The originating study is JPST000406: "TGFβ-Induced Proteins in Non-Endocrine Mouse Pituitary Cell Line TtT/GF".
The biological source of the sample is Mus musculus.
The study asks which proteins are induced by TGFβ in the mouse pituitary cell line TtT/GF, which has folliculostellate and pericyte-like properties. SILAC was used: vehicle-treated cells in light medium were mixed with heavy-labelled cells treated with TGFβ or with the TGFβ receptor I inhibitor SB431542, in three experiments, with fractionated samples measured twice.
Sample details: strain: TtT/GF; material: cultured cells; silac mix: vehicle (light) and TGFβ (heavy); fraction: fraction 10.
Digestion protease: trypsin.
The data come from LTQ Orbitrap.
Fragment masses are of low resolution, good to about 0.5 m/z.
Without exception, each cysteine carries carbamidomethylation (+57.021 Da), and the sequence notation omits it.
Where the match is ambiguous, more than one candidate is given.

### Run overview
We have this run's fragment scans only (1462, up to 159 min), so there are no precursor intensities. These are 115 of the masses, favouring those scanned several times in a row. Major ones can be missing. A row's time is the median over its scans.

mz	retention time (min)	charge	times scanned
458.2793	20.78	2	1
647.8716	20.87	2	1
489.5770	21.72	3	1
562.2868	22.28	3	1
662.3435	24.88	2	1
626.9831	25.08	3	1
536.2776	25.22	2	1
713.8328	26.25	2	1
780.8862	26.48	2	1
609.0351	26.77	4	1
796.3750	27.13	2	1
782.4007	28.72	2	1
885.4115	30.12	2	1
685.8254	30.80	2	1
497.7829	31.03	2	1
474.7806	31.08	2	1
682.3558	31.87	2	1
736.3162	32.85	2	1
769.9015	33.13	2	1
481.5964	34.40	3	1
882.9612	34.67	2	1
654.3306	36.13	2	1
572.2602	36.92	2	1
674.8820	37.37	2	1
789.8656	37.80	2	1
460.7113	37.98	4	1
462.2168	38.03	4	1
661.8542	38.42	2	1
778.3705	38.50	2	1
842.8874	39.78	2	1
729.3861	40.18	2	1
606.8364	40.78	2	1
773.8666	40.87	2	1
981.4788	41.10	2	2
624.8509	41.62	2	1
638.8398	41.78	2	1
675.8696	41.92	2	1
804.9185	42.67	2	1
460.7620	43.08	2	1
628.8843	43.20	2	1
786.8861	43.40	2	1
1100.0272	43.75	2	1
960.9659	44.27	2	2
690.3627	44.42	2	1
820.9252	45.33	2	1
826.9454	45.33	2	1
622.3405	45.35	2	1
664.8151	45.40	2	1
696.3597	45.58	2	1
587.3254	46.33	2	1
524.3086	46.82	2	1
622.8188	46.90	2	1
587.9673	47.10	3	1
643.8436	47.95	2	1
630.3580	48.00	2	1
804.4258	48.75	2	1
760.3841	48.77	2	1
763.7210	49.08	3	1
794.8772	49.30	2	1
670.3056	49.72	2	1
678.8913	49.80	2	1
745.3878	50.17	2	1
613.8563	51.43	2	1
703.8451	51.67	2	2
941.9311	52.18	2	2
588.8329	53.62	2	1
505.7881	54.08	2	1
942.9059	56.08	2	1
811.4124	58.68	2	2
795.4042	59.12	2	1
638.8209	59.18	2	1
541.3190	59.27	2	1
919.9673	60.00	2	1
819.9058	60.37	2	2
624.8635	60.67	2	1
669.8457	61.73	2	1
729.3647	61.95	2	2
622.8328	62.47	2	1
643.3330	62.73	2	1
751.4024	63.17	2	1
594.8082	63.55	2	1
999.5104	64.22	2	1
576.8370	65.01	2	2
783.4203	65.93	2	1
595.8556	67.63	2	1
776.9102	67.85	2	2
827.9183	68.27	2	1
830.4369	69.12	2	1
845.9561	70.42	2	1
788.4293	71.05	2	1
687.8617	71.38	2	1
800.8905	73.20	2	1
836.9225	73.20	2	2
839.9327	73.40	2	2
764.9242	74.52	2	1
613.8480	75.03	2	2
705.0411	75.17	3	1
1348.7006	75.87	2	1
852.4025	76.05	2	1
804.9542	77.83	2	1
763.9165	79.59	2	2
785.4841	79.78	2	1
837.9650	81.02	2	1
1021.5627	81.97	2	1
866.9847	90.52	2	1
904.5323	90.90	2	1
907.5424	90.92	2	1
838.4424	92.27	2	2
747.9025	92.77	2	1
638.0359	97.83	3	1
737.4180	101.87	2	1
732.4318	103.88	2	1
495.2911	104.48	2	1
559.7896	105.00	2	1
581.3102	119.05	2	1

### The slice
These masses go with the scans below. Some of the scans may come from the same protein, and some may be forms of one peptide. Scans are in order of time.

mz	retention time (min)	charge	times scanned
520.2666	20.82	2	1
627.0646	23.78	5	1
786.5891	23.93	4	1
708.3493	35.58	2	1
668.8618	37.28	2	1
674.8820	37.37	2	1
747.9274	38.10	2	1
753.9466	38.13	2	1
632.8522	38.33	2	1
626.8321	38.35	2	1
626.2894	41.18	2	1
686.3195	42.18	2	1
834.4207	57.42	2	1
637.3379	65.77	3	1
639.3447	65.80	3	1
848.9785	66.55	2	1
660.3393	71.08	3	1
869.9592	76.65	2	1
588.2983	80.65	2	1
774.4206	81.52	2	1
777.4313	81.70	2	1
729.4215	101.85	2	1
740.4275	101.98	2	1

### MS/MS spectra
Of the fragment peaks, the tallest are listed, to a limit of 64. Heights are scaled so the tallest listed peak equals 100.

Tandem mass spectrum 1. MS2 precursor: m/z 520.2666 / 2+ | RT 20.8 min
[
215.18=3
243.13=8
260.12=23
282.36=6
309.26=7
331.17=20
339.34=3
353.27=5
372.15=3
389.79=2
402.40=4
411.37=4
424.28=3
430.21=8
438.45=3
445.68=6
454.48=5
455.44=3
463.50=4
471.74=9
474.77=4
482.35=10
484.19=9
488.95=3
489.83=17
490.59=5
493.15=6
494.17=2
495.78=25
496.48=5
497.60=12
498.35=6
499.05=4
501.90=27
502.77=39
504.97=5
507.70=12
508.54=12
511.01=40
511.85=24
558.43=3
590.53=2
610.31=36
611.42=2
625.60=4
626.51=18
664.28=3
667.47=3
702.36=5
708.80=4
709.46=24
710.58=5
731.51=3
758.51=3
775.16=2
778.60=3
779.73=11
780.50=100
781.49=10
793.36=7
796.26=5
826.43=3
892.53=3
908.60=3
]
Explained peaks: y2 +TR[+6.0201] (282.36), y3 +A (353.27), y4 +E (482.35), y5 +Q (610.31), y6 +V (709.46), y7 +A (780.50), y8 +Q (908.60), b2 +MQ (260.12), b3 +A (331.17), b4 +V (430.21), b5 +Q (558.43), b7 +EA (758.51), b2-NH3 (243.13), precursor-H2O++ (511.01), y5 iso1 (611.42), y6 iso1 (710.58), y7 iso1 (781.49)
Top hit: MQAVQEATR[+6.0201]
Confidence in the match: very high, 99%

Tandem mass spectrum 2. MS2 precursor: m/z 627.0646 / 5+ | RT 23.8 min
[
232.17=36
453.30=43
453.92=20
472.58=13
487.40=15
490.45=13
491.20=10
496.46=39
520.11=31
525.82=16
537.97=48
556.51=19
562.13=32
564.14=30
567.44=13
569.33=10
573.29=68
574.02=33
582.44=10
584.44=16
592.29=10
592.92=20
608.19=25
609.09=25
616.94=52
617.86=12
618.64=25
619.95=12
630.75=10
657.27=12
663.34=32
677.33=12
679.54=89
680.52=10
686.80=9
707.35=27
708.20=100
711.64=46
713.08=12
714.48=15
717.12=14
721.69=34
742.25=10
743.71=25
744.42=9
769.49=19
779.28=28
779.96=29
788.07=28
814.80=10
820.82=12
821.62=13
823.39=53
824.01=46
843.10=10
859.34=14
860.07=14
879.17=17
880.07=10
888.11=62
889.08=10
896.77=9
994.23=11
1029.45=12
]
Explained peaks: y2 +GR (232.17), y6 (714.48), y8++ +CV (487.40), y9++ +T (537.97), y13++ (708.20), y14++ +C (788.07), y14+++ (525.82), y15++ +A (823.39), y20+++ (769.49), b6 (713.08), b9++ +LHC (562.13), b13+++ (520.11), b14++ +C (859.34), b17++ +GPD (994.23), b18++ +A (1029.45), y10++ or b14+++ (573.29), b10++ or y11++ (630.75), b11++ or y12++ (679.54), y16++ or b15++ (888.11)
Top hit: CEHSQALHCHPEACGPDATCVNRPDGR
Confidence in the match: very high, 99%

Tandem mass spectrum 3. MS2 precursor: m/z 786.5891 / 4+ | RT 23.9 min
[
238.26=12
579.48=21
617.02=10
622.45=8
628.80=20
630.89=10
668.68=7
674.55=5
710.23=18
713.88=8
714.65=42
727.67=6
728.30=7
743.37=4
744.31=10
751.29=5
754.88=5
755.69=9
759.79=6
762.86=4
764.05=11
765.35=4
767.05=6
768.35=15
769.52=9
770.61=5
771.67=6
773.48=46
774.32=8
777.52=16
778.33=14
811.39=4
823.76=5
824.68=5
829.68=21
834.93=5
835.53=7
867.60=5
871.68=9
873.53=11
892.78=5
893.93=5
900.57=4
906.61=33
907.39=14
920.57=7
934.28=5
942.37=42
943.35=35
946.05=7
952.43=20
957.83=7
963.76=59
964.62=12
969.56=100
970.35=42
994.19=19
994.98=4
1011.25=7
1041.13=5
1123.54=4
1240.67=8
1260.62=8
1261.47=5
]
Relative to scan 2, the neutral mass is about 12.04 Da heavier. Recurring here: scan 2's b17++. Moved by the same mass, divided by the ion's charge: that scan's y13++ to 713.88, y15++ to 829.68, y20+++ to 773.48.
Explained peaks: y2 +GR[+6.0201] (238.26), y10++ (579.48), y13++ +GPD (713.88), y15++ +AC (829.68), y17++ +PE (942.37), y17+++ (628.80), y18++ +H (1011.25), y20+++ +HC (773.48), y24+++ (906.61), y25+++ +H (952.43), b9 (1123.54), b10 +H (1260.62), b10++ (630.89), b17++ (994.19), b25+++ (969.56), b10 iso1 (1261.47)
Top hit: CEHSQALHCHPEACGPDATCVNR[+6.0201]PDGR[+6.0201]
Confidence in the match: very high, 99%

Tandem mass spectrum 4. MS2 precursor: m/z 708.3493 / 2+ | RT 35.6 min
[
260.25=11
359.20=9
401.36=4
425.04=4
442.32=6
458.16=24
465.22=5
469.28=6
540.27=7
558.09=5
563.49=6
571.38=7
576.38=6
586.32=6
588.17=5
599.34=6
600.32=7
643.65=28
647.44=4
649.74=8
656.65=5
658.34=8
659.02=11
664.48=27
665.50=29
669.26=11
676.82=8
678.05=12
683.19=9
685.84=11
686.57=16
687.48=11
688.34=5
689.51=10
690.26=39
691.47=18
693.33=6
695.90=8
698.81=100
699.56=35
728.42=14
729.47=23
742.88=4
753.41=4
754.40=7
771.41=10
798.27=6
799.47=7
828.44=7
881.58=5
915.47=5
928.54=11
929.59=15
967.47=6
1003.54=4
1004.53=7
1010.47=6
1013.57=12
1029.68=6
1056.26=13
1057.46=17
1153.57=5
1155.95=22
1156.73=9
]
Explained peaks: y6 (600.32), y7 +E (729.47), y8 +V (828.44), y9 +T (929.59), y11 +VQ (1156.73), y12++ +C (659.02), b2 +VC (260.25), b3 +V (359.20), b6 +QTV (687.48), b4-H2O (469.28), b5-NH3 (571.38), b7-NH3 (799.47), b10-H2O (1013.57), b6 iso1 (688.34)
Top hit: VCVQTVESGAMTK[+6.0201]
Confidence in the match: very high, 99%

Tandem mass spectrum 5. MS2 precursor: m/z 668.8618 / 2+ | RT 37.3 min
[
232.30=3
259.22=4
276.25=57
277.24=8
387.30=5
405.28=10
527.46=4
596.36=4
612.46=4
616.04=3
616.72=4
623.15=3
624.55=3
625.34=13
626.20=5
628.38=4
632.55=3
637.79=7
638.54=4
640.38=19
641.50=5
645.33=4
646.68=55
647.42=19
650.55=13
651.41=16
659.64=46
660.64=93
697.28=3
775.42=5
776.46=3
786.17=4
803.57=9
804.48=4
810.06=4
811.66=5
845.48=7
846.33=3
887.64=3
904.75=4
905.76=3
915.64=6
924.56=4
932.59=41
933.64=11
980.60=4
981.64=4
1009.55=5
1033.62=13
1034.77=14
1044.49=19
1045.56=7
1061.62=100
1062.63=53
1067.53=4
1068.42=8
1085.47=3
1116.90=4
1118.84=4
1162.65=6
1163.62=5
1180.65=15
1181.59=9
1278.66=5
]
Explained peaks: y2 +TR (276.25), y3 +E (405.28), y8 (980.60), y9 +S (1067.53), y10 +I (1180.65), b5 (527.46), b6 +I (640.38), b7 +Y (803.57), b8 +E (932.59), b9 +E (1061.62), y2-NH3 (259.22), y3-H2O (387.30), b8-NH3 (915.64), b9-NH3 (1044.49), a6 (612.46), a9 (1033.62), precursor-H2O++ (659.64), b6 iso1 (641.50), b7 iso1 (804.48), b8 iso1 (933.64), b9-NH3 iso1 (1045.56), b9 iso1 (1062.63), y10 iso1 (1181.59)
Top hit: RISGLIYEETR
Confidence in the match: very high, 99%

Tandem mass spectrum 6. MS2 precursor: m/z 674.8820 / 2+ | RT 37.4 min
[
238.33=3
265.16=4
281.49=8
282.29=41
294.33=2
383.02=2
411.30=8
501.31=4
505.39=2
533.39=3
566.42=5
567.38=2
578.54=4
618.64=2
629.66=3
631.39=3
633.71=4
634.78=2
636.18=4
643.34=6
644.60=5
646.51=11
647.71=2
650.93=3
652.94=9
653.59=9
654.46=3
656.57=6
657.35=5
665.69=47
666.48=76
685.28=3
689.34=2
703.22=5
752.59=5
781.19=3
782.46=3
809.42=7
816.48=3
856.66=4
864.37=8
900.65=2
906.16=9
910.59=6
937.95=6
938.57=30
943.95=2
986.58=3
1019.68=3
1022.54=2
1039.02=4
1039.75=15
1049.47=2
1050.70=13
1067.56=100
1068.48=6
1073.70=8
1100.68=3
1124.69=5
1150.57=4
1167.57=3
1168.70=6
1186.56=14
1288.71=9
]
Explained peaks: y2 +TR[+6.0201] (282.29), y3 +E (411.30), y6 +IYE (816.48), y8 +GL (986.58), y9 +S (1073.70), y10 +I (1186.56), b5 (533.39), b6 +I (646.51), b7 +Y (809.42), b8 +E (938.57), b9 +E (1067.56), y2-NH3 (265.16), b9-NH3 (1050.70), a5 (505.39), a8 (910.59), a9 (1039.75), precursor-H2O++ (665.69), b9 iso1 (1068.48)
Top hit: R[+6.0201]ISGLIYEETR[+6.0201]
Confidence in the match: very high, 99%

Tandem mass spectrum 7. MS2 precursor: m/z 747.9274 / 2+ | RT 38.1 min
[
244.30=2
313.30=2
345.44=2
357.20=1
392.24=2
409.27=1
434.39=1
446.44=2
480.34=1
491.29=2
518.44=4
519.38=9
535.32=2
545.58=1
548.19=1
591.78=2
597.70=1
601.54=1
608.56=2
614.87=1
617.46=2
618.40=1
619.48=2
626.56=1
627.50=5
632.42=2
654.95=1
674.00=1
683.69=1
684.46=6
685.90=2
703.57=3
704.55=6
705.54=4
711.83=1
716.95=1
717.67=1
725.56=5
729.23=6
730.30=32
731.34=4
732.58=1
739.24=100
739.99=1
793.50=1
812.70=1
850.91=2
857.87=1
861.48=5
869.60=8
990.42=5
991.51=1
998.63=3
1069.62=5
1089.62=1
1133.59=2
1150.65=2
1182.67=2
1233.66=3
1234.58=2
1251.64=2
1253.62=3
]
Explained peaks: y3 +TPK (345.44), y6 +PIE (684.46), y8 +GK (869.60), y9 +E (998.63), y10 +A (1069.62), y11 +L (1182.67), y12++ +A (627.50), b12 (1251.64), b11-NH3 (1133.59), b12-H2O (1233.66), precursor-H2O++ (739.24), b12-H2O iso1 (1234.58)
Top hit: QLALAEGKPIETPK
Confidence in the match: very high, 99%

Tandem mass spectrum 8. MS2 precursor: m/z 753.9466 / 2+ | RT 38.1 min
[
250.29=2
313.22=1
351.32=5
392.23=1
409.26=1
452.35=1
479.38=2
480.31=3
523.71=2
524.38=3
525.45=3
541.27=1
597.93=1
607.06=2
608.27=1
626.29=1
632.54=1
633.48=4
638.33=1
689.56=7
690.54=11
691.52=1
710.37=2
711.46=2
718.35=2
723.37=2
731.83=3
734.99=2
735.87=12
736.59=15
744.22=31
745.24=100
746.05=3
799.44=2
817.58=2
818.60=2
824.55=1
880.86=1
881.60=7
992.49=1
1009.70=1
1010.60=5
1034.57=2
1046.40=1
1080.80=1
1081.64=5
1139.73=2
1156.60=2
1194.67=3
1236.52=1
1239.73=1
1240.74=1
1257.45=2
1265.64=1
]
Against scan 7, the neutral mass is about 12.04 Da heavier. Shifted by that mass, divided by the ion's charge: that scan's y8 to 881.60, y10 to 1081.64, y11 to 1194.67, y12++ to 633.48.
Explained peaks: y3 +TPK[+6.0201] (351.32), y6 +PIE (690.54), y8 +GK[+6.0201] (881.60), y10 +AE (1081.64), y11 +L (1194.67), y12++ +A (633.48), b8 (817.58), b11 +PIE (1156.60), b11-NH3 (1139.73), precursor-H2O++ (745.24), y6 iso1 (691.52)
Top hit: QLALAEGK[+6.0201]PIETPK[+6.0201]
Confidence in the match: very high, 99%

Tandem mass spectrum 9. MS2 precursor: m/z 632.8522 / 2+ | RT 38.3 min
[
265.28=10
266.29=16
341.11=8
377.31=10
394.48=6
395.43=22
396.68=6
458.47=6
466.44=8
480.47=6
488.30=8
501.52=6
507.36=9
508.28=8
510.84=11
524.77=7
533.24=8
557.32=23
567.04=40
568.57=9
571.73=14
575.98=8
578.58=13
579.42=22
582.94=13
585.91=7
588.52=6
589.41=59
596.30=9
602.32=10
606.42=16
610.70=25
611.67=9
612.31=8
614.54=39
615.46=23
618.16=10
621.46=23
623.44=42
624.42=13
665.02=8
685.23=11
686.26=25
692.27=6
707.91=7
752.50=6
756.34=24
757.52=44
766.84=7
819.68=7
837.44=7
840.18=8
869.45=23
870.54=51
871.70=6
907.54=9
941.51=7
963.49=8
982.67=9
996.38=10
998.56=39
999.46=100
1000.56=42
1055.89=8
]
Explained peaks: y5 (557.32), y6 +E (686.26), y7 +A (757.52), y8 +I (870.54), y9 +E (999.46), b2 +MK[+6.0201] (266.29), b3 +E (395.43), b5 +IA (579.42), y9-NH3 (982.67), b3-H2O (377.31), a4 (480.47), precursor-H2O++ (623.44), y8 iso1 (871.70), y9 iso1 (1000.56)
Top hit: MK[+6.0201]EIAEAYLGK[+6.0201]
Confidence in the match: very high, 99%

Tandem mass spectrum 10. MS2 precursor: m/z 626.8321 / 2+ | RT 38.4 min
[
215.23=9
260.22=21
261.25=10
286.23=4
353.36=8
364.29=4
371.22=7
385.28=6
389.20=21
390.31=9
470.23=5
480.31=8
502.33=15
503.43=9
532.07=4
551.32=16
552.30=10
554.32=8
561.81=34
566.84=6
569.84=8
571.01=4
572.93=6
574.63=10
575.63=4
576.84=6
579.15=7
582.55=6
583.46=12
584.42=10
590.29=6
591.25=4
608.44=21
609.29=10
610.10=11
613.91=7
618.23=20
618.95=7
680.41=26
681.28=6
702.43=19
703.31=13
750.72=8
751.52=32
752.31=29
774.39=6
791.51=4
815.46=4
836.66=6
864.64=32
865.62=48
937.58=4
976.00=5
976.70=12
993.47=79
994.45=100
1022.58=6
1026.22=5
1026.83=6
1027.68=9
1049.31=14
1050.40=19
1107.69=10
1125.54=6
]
Explained peaks: y4 (480.31), y5 +A (551.32), y6 +E (680.41), y7 +A (751.52), y8 +I (864.64), y9 +E (993.47), y10++ +K (561.81), b2 +MK (260.22), b3 +E (389.20), b4 +I (502.33), b6 +AE (702.43), b3-H2O (371.22), y6 iso1 (681.28)
Top hit: MKEIAEAYLGK
Confidence in the match: very high, 99%

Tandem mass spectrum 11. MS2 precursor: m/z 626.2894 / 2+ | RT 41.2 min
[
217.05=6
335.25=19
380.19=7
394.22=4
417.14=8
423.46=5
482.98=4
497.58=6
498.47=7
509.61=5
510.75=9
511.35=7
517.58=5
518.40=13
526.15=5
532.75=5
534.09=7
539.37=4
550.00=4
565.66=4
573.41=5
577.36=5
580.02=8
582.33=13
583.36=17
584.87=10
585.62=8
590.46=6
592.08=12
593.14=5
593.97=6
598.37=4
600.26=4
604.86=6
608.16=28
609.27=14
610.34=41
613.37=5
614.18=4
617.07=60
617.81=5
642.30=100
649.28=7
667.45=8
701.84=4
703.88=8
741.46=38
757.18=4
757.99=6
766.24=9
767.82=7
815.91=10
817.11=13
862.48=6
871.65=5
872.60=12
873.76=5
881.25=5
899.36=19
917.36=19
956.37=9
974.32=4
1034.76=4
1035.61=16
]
Explained peaks: y3 +GPR[+6.0201] (335.25), y4 +Y (498.47), y6 +GS (642.30), y7 +V (741.46), y8 +M (872.60), y9 +Y (1035.61), y9++ (518.40), b2 +TD (217.05), b3 +Y (380.19), b4 +M (511.35), b5 +V (610.34), b6 +G (667.45), b8 +SY (917.36), b9 +G (974.32), b6-H2O (649.28), b8-H2O (899.36), b9-H2O (956.37), a5 (582.33), precursor-H2O++ (617.07), y8 iso1 (873.76)
Top hit: TDYMVGSYGPR[+6.0201]
Confidence in the match: very high, 99%

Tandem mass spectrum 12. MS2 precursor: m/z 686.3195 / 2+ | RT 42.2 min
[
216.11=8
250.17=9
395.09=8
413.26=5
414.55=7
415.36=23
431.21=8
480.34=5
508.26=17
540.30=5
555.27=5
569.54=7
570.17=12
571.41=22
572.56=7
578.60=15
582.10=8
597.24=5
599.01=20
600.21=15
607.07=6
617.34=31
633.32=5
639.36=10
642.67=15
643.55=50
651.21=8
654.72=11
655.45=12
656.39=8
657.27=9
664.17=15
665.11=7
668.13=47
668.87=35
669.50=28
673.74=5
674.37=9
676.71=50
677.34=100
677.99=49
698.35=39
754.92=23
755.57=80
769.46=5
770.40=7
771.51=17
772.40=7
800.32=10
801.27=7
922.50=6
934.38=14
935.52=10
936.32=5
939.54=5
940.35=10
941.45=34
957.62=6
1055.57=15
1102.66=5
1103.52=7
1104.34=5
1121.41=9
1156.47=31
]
Explained peaks: y3 +SFR[+6.0201] (415.36), y6 +PGE (698.35), y7 +G (755.57), y8 +W (941.45), y9 +N (1055.57), y10 +T (1156.47), b2 +SQ (216.11), b4 +TN (431.21), b5 +W (617.34), b6 +G (674.37), b7 +P (771.51), b9 +GE (957.62), b4-H2O (413.26), b6-NH3 (657.27), b9-H2O (939.54), b9-NH3 (940.35), precursor-H2O++ (677.34), b7 iso1 (772.40)
Top hit: SQTNWGPGESFR[+6.0201]
Confidence in the match: very high, 99%

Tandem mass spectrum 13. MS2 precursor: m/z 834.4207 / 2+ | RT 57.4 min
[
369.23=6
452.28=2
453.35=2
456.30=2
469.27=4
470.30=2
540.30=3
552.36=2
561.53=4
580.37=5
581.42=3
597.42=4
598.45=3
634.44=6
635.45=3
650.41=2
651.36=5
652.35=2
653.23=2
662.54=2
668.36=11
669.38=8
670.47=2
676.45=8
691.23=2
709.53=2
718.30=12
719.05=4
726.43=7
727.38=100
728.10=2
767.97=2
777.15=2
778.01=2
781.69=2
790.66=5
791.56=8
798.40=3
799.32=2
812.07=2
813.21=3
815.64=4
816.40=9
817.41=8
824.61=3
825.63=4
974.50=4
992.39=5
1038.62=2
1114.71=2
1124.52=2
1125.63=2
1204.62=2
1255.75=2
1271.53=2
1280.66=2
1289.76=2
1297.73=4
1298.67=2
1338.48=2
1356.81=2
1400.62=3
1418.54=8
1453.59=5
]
Explained peaks: y6 (676.45), y9 +FNT (1038.62), y13 (1453.59), y13++ (727.38), b9 (992.39), b13 (1418.54), y13-H2O++ (718.30), b5-H2O (452.28), b9-H2O (974.50), b12-H2O (1271.53), b13-H2O (1400.62)
Top hit: TLPTGCFNTPSIEK[+6.0201]P
Confidence in the match: very high, 99%

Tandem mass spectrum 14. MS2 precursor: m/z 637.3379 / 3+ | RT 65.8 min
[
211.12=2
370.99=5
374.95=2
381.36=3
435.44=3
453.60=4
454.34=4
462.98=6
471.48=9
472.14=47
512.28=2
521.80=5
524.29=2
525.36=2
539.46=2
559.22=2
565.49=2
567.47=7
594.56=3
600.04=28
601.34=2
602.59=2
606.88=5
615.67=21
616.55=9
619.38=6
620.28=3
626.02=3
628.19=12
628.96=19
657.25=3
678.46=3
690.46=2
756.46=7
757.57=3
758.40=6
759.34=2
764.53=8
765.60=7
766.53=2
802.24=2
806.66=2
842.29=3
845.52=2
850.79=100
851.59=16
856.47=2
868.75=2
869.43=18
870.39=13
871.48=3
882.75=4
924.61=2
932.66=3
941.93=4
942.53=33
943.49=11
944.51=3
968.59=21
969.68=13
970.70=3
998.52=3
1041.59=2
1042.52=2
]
Explained peaks: y3 +PHK (381.36), y6 +TFE (758.40), y8 +PS (942.53), y8++ (472.14), y9 +V (1041.59), y15++ (850.79), y16+++ +P (600.04), b7 (756.46), b8 +L (869.43), b8++ (435.44), b9 +V (968.59), y13-H2O++ (764.53), b7 iso1 (757.57), y6 iso1 (759.34), y8 iso1 (943.49), b9 iso1 (969.68)
Top hit: LPPGEYVLVPSTFEPHK
Confidence in the match: very high, 99%

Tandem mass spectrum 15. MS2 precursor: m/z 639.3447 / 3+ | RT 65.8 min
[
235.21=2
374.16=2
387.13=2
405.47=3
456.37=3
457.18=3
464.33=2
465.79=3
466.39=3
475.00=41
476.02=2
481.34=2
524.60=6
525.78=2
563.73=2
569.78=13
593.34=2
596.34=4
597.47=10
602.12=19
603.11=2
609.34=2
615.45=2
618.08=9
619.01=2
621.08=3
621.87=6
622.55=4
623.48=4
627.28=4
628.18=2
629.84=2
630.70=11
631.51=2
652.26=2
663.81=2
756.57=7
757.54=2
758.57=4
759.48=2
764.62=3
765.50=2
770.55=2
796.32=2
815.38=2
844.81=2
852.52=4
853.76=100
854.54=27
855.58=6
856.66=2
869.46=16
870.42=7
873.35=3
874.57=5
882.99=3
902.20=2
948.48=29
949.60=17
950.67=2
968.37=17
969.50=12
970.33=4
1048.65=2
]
Relative to scan 14, this peptide measures about 6.02 Da heavier. Recurring here: scan 14's b8 and b9. Moved by the same mass, divided by the ion's charge: that scan's y3 to 387.13, y8 to 948.48, y8++ to 475.00, y15++ to 853.76, y16+++ to 602.12.
Explained peaks: y3 +PHK[+6.0201] (387.13), y8 (948.48), y8++ (475.00), y11++ +VLV (630.70), y15++ (853.76), y15+++ (569.78), y16+++ +P (602.12), b8 (869.46), b9 +V (968.37), b8 iso1 (870.42), y8 iso1 (949.60), b9 iso1 (969.50)
Top hit: LPPGEYVLVPSTFEPHK[+6.0201]
Confidence in the match: very high, 99%

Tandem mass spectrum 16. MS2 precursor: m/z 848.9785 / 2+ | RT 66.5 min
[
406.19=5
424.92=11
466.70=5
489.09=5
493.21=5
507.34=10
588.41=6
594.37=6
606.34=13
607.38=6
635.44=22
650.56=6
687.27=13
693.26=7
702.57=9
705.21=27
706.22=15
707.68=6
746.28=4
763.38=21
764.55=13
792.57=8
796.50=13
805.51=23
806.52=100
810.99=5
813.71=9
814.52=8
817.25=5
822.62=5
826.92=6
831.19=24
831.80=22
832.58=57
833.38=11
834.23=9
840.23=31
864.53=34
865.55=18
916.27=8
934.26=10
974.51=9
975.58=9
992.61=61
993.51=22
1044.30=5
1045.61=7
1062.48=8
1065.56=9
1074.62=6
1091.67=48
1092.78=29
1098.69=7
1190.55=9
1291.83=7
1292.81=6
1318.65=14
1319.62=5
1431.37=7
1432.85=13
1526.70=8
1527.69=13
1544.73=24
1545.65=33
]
Explained peaks: y4 (507.34), y5 +Q (635.44), y6 +Q (763.38), y7 +T (864.53), y8 +Q (992.61), y9 +V (1091.67), y11 +SL (1291.83), b3 +YLE (406.19), b4 +S (493.21), b5 +L (606.34), b9 (1062.48), b10 +Q (1190.55), b11 +Q (1318.65), b13 +LI (1544.73), y8-H2O (974.51), y8-NH3 (975.58), y9-NH3 (1074.62), b5-H2O (588.41), b6-H2O (687.27), b9-NH3 (1045.61), b13-H2O (1526.70), precursor-H2O++ (840.23), b5 iso1 (607.38), y6 iso1 (764.55), y7 iso1 (865.55), y8 iso1 (993.51), y9 iso1 (1092.78), y11 iso1 (1292.81), b11 iso1 (1319.62)
Top hit: YLESLVQTQQQLIK[+6.0201]
Confidence in the match: very high, 99%

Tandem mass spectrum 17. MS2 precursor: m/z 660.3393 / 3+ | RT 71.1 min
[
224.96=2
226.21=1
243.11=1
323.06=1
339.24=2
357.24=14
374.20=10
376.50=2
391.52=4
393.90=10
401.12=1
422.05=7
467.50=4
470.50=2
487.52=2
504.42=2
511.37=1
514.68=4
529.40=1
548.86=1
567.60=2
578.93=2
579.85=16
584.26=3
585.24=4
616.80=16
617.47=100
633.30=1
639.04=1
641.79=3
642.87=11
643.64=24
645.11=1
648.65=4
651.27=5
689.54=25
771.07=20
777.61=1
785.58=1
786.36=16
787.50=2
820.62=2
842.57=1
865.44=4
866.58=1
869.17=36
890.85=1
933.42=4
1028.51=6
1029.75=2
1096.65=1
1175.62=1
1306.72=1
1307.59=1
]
Explained peaks: y6 (786.36), y6++ (393.90), y7 +F (933.42), y7++ (467.50), y12++ (771.07), y13++ +V (820.62), y14++ +P (869.17), y14+++ (579.85), y15+++ +N (617.47), b4-NH3 (422.05), b5-H2O (584.26), b5-NH3 (585.24), b8-H2O (865.44), b9-H2O (1028.51), y11++ or y5 (689.54), y6 iso1 (787.50), b8-H2O iso1 (866.58)
Top hit: QNPVYAPLYFPEELHR[+6.0201]
Confidence in the match: very high, 99%

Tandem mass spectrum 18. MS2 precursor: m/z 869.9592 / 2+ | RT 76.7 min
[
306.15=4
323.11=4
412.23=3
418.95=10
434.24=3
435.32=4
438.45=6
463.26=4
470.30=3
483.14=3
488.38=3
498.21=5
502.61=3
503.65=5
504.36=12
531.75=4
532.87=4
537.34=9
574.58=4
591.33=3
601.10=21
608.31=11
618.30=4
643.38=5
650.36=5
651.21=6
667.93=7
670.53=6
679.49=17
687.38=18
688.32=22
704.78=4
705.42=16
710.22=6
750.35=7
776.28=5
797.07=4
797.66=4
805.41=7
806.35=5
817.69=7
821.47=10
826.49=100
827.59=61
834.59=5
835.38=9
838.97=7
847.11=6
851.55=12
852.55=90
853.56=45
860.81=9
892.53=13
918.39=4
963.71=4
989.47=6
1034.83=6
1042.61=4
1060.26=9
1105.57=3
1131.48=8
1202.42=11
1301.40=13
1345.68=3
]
Explained peaks: y4 (537.34), y5 +A (608.31), y6 +A (679.49), y7 +A (750.35), y8 +A (821.47), y9 +A (892.53), y12 +AAA (1105.57), b8 (705.42), b9 +A (776.28), b11 +AA (918.39), b12 +A (989.47), b13 +A (1060.26), b14 +A (1131.48), b15 +A (1202.42), b16 +V (1301.40), y5-NH3 (591.33), b8-H2O (687.38), b8-NH3 (688.32), b13-H2O (1042.61), a3 (306.15), precursor-H2O++ (860.81)
Top hit: YGLSAAAAAAAAAAAVEQR[+6.0201]
Confidence in the match: very high, 99%

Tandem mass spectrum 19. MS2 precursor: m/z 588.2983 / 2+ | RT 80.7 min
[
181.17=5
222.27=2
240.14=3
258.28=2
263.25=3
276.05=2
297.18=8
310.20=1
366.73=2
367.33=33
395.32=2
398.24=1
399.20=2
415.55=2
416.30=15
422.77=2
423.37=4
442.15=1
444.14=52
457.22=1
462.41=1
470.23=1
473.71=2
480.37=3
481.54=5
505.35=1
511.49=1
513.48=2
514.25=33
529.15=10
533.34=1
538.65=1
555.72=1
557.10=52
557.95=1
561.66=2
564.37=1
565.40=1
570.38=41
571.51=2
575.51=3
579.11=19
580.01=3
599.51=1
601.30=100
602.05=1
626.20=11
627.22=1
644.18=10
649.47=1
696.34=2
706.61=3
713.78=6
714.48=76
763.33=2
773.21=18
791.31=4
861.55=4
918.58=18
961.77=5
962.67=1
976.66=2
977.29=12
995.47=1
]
Explained peaks: y1 +R[+6.0201] (181.17), y2 +W (367.33), y3 +F (514.25), y4 +S (601.30), y5 +L (714.48), y6 +F (861.55), y7 +G (918.58), b5 (575.51), b2-H2O (240.14), b3-H2O (297.18), b7-H2O (791.31), precursor-H2O++ (579.11)
Top hit: EQGFLSFWR[+6.0201]
Confidence in the match: very high, 99%

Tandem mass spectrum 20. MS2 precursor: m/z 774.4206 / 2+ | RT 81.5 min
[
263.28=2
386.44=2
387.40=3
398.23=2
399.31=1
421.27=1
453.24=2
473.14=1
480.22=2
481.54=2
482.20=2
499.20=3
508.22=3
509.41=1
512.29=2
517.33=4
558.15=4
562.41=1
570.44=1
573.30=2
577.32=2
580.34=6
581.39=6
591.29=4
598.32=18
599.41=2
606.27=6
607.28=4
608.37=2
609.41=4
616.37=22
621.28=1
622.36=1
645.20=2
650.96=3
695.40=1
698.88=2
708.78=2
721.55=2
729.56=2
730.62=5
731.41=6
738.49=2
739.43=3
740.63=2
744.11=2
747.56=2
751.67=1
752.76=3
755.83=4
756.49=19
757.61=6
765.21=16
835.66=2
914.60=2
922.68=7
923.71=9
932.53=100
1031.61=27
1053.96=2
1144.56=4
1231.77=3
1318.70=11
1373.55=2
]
Explained peaks: y3 +FVR (421.27), y8 (932.53), y9 +V (1031.61), y10 +L (1144.56), y11 +S (1231.77), y12 +S (1318.70), b5 (517.33), b6 +V (616.37), y12-H2O++ (650.96), b5-H2O (499.20), b6-H2O (598.32), a8 (756.49), precursor-H2O++ (765.21)
Top hit: TQSSLVPALTEFVR
Confidence in the match: very high, 99%

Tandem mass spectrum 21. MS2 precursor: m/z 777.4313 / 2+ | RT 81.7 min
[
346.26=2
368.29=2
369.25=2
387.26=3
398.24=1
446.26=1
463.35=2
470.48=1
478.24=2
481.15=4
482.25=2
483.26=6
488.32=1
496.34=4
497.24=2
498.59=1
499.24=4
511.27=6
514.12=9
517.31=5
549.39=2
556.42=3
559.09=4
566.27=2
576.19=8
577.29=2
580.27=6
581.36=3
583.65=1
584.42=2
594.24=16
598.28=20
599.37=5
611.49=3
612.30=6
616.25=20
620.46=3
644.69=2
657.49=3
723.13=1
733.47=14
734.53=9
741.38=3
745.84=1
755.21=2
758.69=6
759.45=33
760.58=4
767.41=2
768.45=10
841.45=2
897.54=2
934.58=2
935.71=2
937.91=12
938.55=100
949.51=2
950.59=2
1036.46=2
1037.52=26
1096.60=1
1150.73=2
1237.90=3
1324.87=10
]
Compared with scan 20, this peptide measures about 6.02 Da heavier. Recurring here: scan 20's b5 and b6. Shifted by that mass: scan 20's y8 to 938.55, y9 to 1037.52, y10 to 1150.73, y11 to 1237.90, y12 to 1324.87.
Explained peaks: y4 (556.42), y5 +T (657.49), y8 +PAL (938.55), y9 +V (1037.52), y10 +L (1150.73), y10++ (576.19), y11 +S (1237.90), y12 +S (1324.87), b5 (517.31), b6 +V (616.25), b9 +PAL (897.54), b4-NH3 (387.26), b5-H2O (499.24), b6-H2O (598.28), precursor-H2O++ (768.45)
Top hit: TQSSLVPALTEFVR[+6.0201]
Confidence in the match: very high, 99%

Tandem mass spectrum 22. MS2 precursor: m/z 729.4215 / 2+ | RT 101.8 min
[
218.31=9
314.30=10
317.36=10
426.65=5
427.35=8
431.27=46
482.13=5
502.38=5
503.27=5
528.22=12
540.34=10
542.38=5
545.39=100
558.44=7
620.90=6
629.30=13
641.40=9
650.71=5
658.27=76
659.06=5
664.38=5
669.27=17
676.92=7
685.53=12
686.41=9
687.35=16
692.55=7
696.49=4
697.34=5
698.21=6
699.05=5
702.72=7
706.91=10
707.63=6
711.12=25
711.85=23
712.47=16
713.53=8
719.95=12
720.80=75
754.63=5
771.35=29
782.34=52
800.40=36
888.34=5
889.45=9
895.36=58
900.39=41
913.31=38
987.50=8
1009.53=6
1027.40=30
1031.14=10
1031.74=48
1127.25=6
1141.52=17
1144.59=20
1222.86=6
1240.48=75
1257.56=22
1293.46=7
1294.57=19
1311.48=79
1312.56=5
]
Explained peaks: y2 +AK (218.31), y3 +V (317.36), y4 +N (431.27), y5 +N (545.39), y6 +I (658.27), y7 +L (771.35), y8 +E (900.39), y9 +M (1031.74), y10 +I (1144.59), y11 +L (1257.56), y11++ (629.30), b3 +TVL (314.30), b4 +I (427.35), b5 +M (558.44), b6 +E (687.35), b7 +L (800.40), b8 +I (913.31), b9 +N (1027.40), b10 +N (1141.52), b11 +V (1240.48), b12 +A (1311.48), y5-NH3 (528.22), y6-NH3 (641.40), b5-H2O (540.34), b6-H2O (669.27), b7-H2O (782.34), b8-H2O (895.36), b9-H2O (1009.53), b12-H2O (1293.46), b12-NH3 (1294.57), b12 iso1 (1312.56)
Top hit: TVLIMELINNVAK
Confidence in the match: very high, 99%

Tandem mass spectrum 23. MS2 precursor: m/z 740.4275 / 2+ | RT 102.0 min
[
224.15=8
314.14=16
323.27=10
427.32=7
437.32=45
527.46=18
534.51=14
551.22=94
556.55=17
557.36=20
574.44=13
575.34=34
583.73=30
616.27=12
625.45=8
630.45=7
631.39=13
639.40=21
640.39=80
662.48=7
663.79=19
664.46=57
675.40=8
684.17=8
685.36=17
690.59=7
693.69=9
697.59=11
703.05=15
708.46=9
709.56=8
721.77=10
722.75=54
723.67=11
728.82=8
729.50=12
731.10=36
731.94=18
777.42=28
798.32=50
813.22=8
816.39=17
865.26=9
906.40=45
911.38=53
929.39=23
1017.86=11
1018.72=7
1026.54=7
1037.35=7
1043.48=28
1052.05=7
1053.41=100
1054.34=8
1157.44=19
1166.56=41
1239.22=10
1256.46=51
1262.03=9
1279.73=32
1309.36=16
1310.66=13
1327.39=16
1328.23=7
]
Compared with scan 22, this peptide measures about 22.01 Da heavier. Recurring here: that scan's b3 and b4. Moved by the same mass, divided by the ion's charge: scan 22's y9 to 1053.41, y10 to 1166.56, y11 to 1279.73, y11++ to 640.39.
Explained peaks: y2 +AK[+6.0201] (224.15), y3 +V (323.27), y4 +N (437.32), y5 +N (551.22), y6 +I (664.46), y7 +L (777.42), y8 +E (906.40), y9 +M[+15.9949] (1053.41), y9++ (527.46), y10 +I (1166.56), y10++ (583.73), y11 +L (1279.73), y11++ (640.39), b3 +TVL (314.14), b4 +I (427.32), b5 +M[+15.9949] (574.44), b6 +E (703.05), b7 +L (816.39), b8 +I (929.39), b9 +N (1043.48), b10 +N (1157.44), b11 +V (1256.46), b12 +A (1327.39), y11-H2O++ (631.39), b6-H2O (685.36), b7-H2O (798.32), b8-H2O (911.38), b9-NH3 (1026.54), b12-NH3 (1310.66), a6 (675.40), precursor-H2O++ (731.10), y9 iso1 (1054.34), b12 iso1 (1328.23)
Top hit: TVLIM[+15.9949]ELINNVAK[+6.0201]
Confidence in the match: very high, 99%

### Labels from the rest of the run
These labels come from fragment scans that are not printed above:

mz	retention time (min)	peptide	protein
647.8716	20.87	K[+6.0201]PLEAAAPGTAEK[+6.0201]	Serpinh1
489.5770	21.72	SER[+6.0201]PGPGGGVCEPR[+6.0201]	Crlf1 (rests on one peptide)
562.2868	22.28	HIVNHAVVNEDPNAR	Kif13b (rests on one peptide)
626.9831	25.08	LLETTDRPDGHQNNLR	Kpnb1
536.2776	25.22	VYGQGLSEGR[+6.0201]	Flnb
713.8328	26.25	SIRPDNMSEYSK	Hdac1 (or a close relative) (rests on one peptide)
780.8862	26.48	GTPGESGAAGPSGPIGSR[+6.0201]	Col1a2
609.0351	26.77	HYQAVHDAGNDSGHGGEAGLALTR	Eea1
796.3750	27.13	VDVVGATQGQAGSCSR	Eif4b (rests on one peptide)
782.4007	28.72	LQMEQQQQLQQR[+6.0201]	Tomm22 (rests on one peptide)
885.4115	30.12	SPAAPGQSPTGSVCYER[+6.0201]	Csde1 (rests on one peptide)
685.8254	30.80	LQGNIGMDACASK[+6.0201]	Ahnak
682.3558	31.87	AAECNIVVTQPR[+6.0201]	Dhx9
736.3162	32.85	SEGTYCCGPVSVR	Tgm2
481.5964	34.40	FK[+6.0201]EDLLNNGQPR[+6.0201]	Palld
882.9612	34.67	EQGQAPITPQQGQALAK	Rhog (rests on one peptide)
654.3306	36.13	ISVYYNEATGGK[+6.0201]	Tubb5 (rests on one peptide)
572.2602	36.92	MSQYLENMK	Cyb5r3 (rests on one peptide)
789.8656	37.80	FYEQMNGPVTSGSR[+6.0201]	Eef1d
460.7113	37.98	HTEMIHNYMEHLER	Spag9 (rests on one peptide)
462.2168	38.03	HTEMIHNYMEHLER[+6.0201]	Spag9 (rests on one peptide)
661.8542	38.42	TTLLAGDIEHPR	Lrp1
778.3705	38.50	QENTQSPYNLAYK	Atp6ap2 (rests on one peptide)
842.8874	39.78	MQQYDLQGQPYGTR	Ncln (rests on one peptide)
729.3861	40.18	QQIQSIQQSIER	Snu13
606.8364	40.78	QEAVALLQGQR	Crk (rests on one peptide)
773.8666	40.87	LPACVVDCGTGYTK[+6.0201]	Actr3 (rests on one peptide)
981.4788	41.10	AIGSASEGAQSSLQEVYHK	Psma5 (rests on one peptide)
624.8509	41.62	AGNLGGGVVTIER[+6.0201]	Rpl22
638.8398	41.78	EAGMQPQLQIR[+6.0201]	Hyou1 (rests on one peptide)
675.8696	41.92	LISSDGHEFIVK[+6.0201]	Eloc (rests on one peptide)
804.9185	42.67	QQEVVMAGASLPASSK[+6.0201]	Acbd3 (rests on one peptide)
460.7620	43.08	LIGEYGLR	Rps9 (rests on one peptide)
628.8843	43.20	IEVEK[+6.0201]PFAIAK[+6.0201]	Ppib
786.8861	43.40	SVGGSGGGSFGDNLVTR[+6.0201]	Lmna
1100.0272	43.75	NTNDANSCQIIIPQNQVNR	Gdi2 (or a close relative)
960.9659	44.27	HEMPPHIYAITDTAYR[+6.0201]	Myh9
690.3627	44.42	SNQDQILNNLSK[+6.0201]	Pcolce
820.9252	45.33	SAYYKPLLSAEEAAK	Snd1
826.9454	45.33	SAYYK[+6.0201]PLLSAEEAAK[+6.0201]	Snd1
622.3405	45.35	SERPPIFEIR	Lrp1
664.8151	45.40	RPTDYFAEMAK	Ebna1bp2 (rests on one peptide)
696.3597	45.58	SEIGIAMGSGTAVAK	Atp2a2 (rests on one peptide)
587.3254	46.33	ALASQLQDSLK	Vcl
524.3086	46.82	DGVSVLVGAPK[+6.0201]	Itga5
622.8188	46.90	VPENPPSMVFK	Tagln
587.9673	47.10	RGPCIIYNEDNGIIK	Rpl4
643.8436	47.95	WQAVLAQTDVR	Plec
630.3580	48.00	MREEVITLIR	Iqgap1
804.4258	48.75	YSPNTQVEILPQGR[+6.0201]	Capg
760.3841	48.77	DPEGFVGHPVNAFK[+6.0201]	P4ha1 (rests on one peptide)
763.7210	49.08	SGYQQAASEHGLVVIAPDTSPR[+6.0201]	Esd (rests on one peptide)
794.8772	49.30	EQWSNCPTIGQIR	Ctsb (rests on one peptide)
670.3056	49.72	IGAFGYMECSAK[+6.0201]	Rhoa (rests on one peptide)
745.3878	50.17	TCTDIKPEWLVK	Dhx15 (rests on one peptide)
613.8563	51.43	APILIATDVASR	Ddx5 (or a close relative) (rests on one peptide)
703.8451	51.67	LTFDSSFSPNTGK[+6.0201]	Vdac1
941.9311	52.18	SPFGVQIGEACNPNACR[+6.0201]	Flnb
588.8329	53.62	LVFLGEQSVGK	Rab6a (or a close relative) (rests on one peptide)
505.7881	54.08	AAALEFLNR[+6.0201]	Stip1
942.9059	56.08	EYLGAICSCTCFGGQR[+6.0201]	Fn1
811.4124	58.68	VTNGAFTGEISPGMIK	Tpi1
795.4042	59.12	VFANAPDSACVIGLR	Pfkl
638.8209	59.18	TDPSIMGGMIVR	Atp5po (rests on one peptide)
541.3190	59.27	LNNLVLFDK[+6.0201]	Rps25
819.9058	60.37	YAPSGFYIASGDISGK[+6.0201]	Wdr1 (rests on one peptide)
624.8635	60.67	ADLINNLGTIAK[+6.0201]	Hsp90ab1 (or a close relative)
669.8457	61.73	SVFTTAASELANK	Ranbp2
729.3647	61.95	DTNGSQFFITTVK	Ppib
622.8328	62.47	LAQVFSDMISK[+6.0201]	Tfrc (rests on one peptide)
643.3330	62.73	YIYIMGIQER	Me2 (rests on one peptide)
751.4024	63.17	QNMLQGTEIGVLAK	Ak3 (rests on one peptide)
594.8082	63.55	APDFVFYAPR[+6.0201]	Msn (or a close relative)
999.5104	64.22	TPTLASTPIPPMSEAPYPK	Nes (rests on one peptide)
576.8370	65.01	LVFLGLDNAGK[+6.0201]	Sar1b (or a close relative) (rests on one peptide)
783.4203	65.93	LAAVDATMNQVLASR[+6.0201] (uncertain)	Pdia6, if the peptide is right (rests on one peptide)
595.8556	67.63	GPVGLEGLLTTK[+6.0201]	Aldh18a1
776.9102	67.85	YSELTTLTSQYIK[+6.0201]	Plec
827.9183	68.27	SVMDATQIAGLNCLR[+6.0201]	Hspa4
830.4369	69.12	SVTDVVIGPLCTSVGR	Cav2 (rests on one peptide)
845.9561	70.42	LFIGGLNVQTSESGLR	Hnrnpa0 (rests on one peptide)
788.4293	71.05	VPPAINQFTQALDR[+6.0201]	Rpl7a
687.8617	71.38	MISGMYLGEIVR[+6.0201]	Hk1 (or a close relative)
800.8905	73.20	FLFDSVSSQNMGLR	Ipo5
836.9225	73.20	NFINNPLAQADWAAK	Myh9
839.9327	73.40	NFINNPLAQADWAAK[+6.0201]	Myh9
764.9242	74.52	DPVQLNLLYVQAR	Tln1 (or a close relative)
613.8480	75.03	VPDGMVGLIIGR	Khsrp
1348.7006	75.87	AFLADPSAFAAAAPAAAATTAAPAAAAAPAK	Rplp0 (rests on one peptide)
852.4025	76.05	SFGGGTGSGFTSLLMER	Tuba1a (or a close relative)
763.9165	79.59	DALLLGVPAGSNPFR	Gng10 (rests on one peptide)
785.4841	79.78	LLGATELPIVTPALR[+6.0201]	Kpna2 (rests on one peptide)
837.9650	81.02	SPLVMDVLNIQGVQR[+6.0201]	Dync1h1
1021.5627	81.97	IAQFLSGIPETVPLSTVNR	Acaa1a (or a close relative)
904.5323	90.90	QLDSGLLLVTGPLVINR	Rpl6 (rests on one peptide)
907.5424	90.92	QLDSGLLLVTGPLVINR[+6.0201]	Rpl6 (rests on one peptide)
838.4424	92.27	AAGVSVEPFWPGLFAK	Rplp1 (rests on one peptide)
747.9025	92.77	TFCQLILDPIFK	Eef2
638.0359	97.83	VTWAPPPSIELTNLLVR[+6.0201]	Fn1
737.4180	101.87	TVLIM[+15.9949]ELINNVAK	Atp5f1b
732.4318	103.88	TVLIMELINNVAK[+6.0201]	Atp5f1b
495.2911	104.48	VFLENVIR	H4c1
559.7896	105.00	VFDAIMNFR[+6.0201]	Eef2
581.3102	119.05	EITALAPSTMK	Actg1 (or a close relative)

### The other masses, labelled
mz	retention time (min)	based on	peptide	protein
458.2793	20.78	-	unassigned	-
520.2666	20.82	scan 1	MQAVQEATR[+6.0201]	Plec
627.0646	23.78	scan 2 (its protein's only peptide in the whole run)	CEHSQALHCHPEACGPDATCVNRPDGR	Hspg2 (rests on one peptide)
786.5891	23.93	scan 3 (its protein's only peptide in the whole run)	CEHSQALHCHPEACGPDATCVNR[+6.0201]PDGR[+6.0201]	Hspg2 (rests on one peptide)
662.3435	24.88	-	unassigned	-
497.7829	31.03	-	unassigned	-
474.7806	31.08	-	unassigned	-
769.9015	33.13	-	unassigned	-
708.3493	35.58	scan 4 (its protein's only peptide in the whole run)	VCVQTVESGAMTK[+6.0201]	Idh2 (rests on one peptide)
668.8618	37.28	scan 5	RISGLIYEETR	H4c1
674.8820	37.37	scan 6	R[+6.0201]ISGLIYEETR[+6.0201]	H4c1
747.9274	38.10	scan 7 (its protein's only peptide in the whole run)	QLALAEGKPIETPK	Mars1 (rests on one peptide)
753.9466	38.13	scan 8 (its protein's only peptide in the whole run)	QLALAEGK[+6.0201]PIETPK[+6.0201]	Mars1 (rests on one peptide)
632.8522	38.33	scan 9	MK[+6.0201]EIAEAYLGK[+6.0201]	Hspa8
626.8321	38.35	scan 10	MKEIAEAYLGK	Hspa8
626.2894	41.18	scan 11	TDYMVGSYGPR[+6.0201]	Arhgdia
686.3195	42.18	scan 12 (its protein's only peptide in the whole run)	SQTNWGPGESFR[+6.0201]	Lmnb2 (rests on one peptide)
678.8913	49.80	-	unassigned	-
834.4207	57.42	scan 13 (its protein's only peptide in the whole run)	TLPTGCFNTPSIEK[+6.0201]P	Lamc1 (rests on one peptide)
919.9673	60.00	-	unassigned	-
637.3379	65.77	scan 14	LPPGEYVLVPSTFEPHK	Capn2
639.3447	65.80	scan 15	LPPGEYVLVPSTFEPHK[+6.0201]	Capn2
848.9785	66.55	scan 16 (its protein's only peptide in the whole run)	YLESLVQTQQQLIK[+6.0201]	Snx2 (rests on one peptide)
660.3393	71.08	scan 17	QNPVYAPLYFPEELHR[+6.0201]	Hmox1
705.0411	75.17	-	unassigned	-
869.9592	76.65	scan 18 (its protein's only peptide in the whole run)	YGLSAAAAAAAAAAAVEQR[+6.0201]	Irf2bpl (rests on one peptide)
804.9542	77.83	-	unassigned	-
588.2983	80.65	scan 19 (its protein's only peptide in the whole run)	EQGFLSFWR[+6.0201]	Slc25a4 (rests on one peptide)
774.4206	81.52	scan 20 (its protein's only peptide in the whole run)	TQSSLVPALTEFVR	Cuta (rests on one peptide)
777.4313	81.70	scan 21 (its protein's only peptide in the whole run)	TQSSLVPALTEFVR[+6.0201]	Cuta (rests on one peptide)
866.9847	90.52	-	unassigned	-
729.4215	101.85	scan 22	TVLIMELINNVAK	Atp5f1b
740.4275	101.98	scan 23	TVLIM[+15.9949]ELINNVAK[+6.0201]	Atp5f1b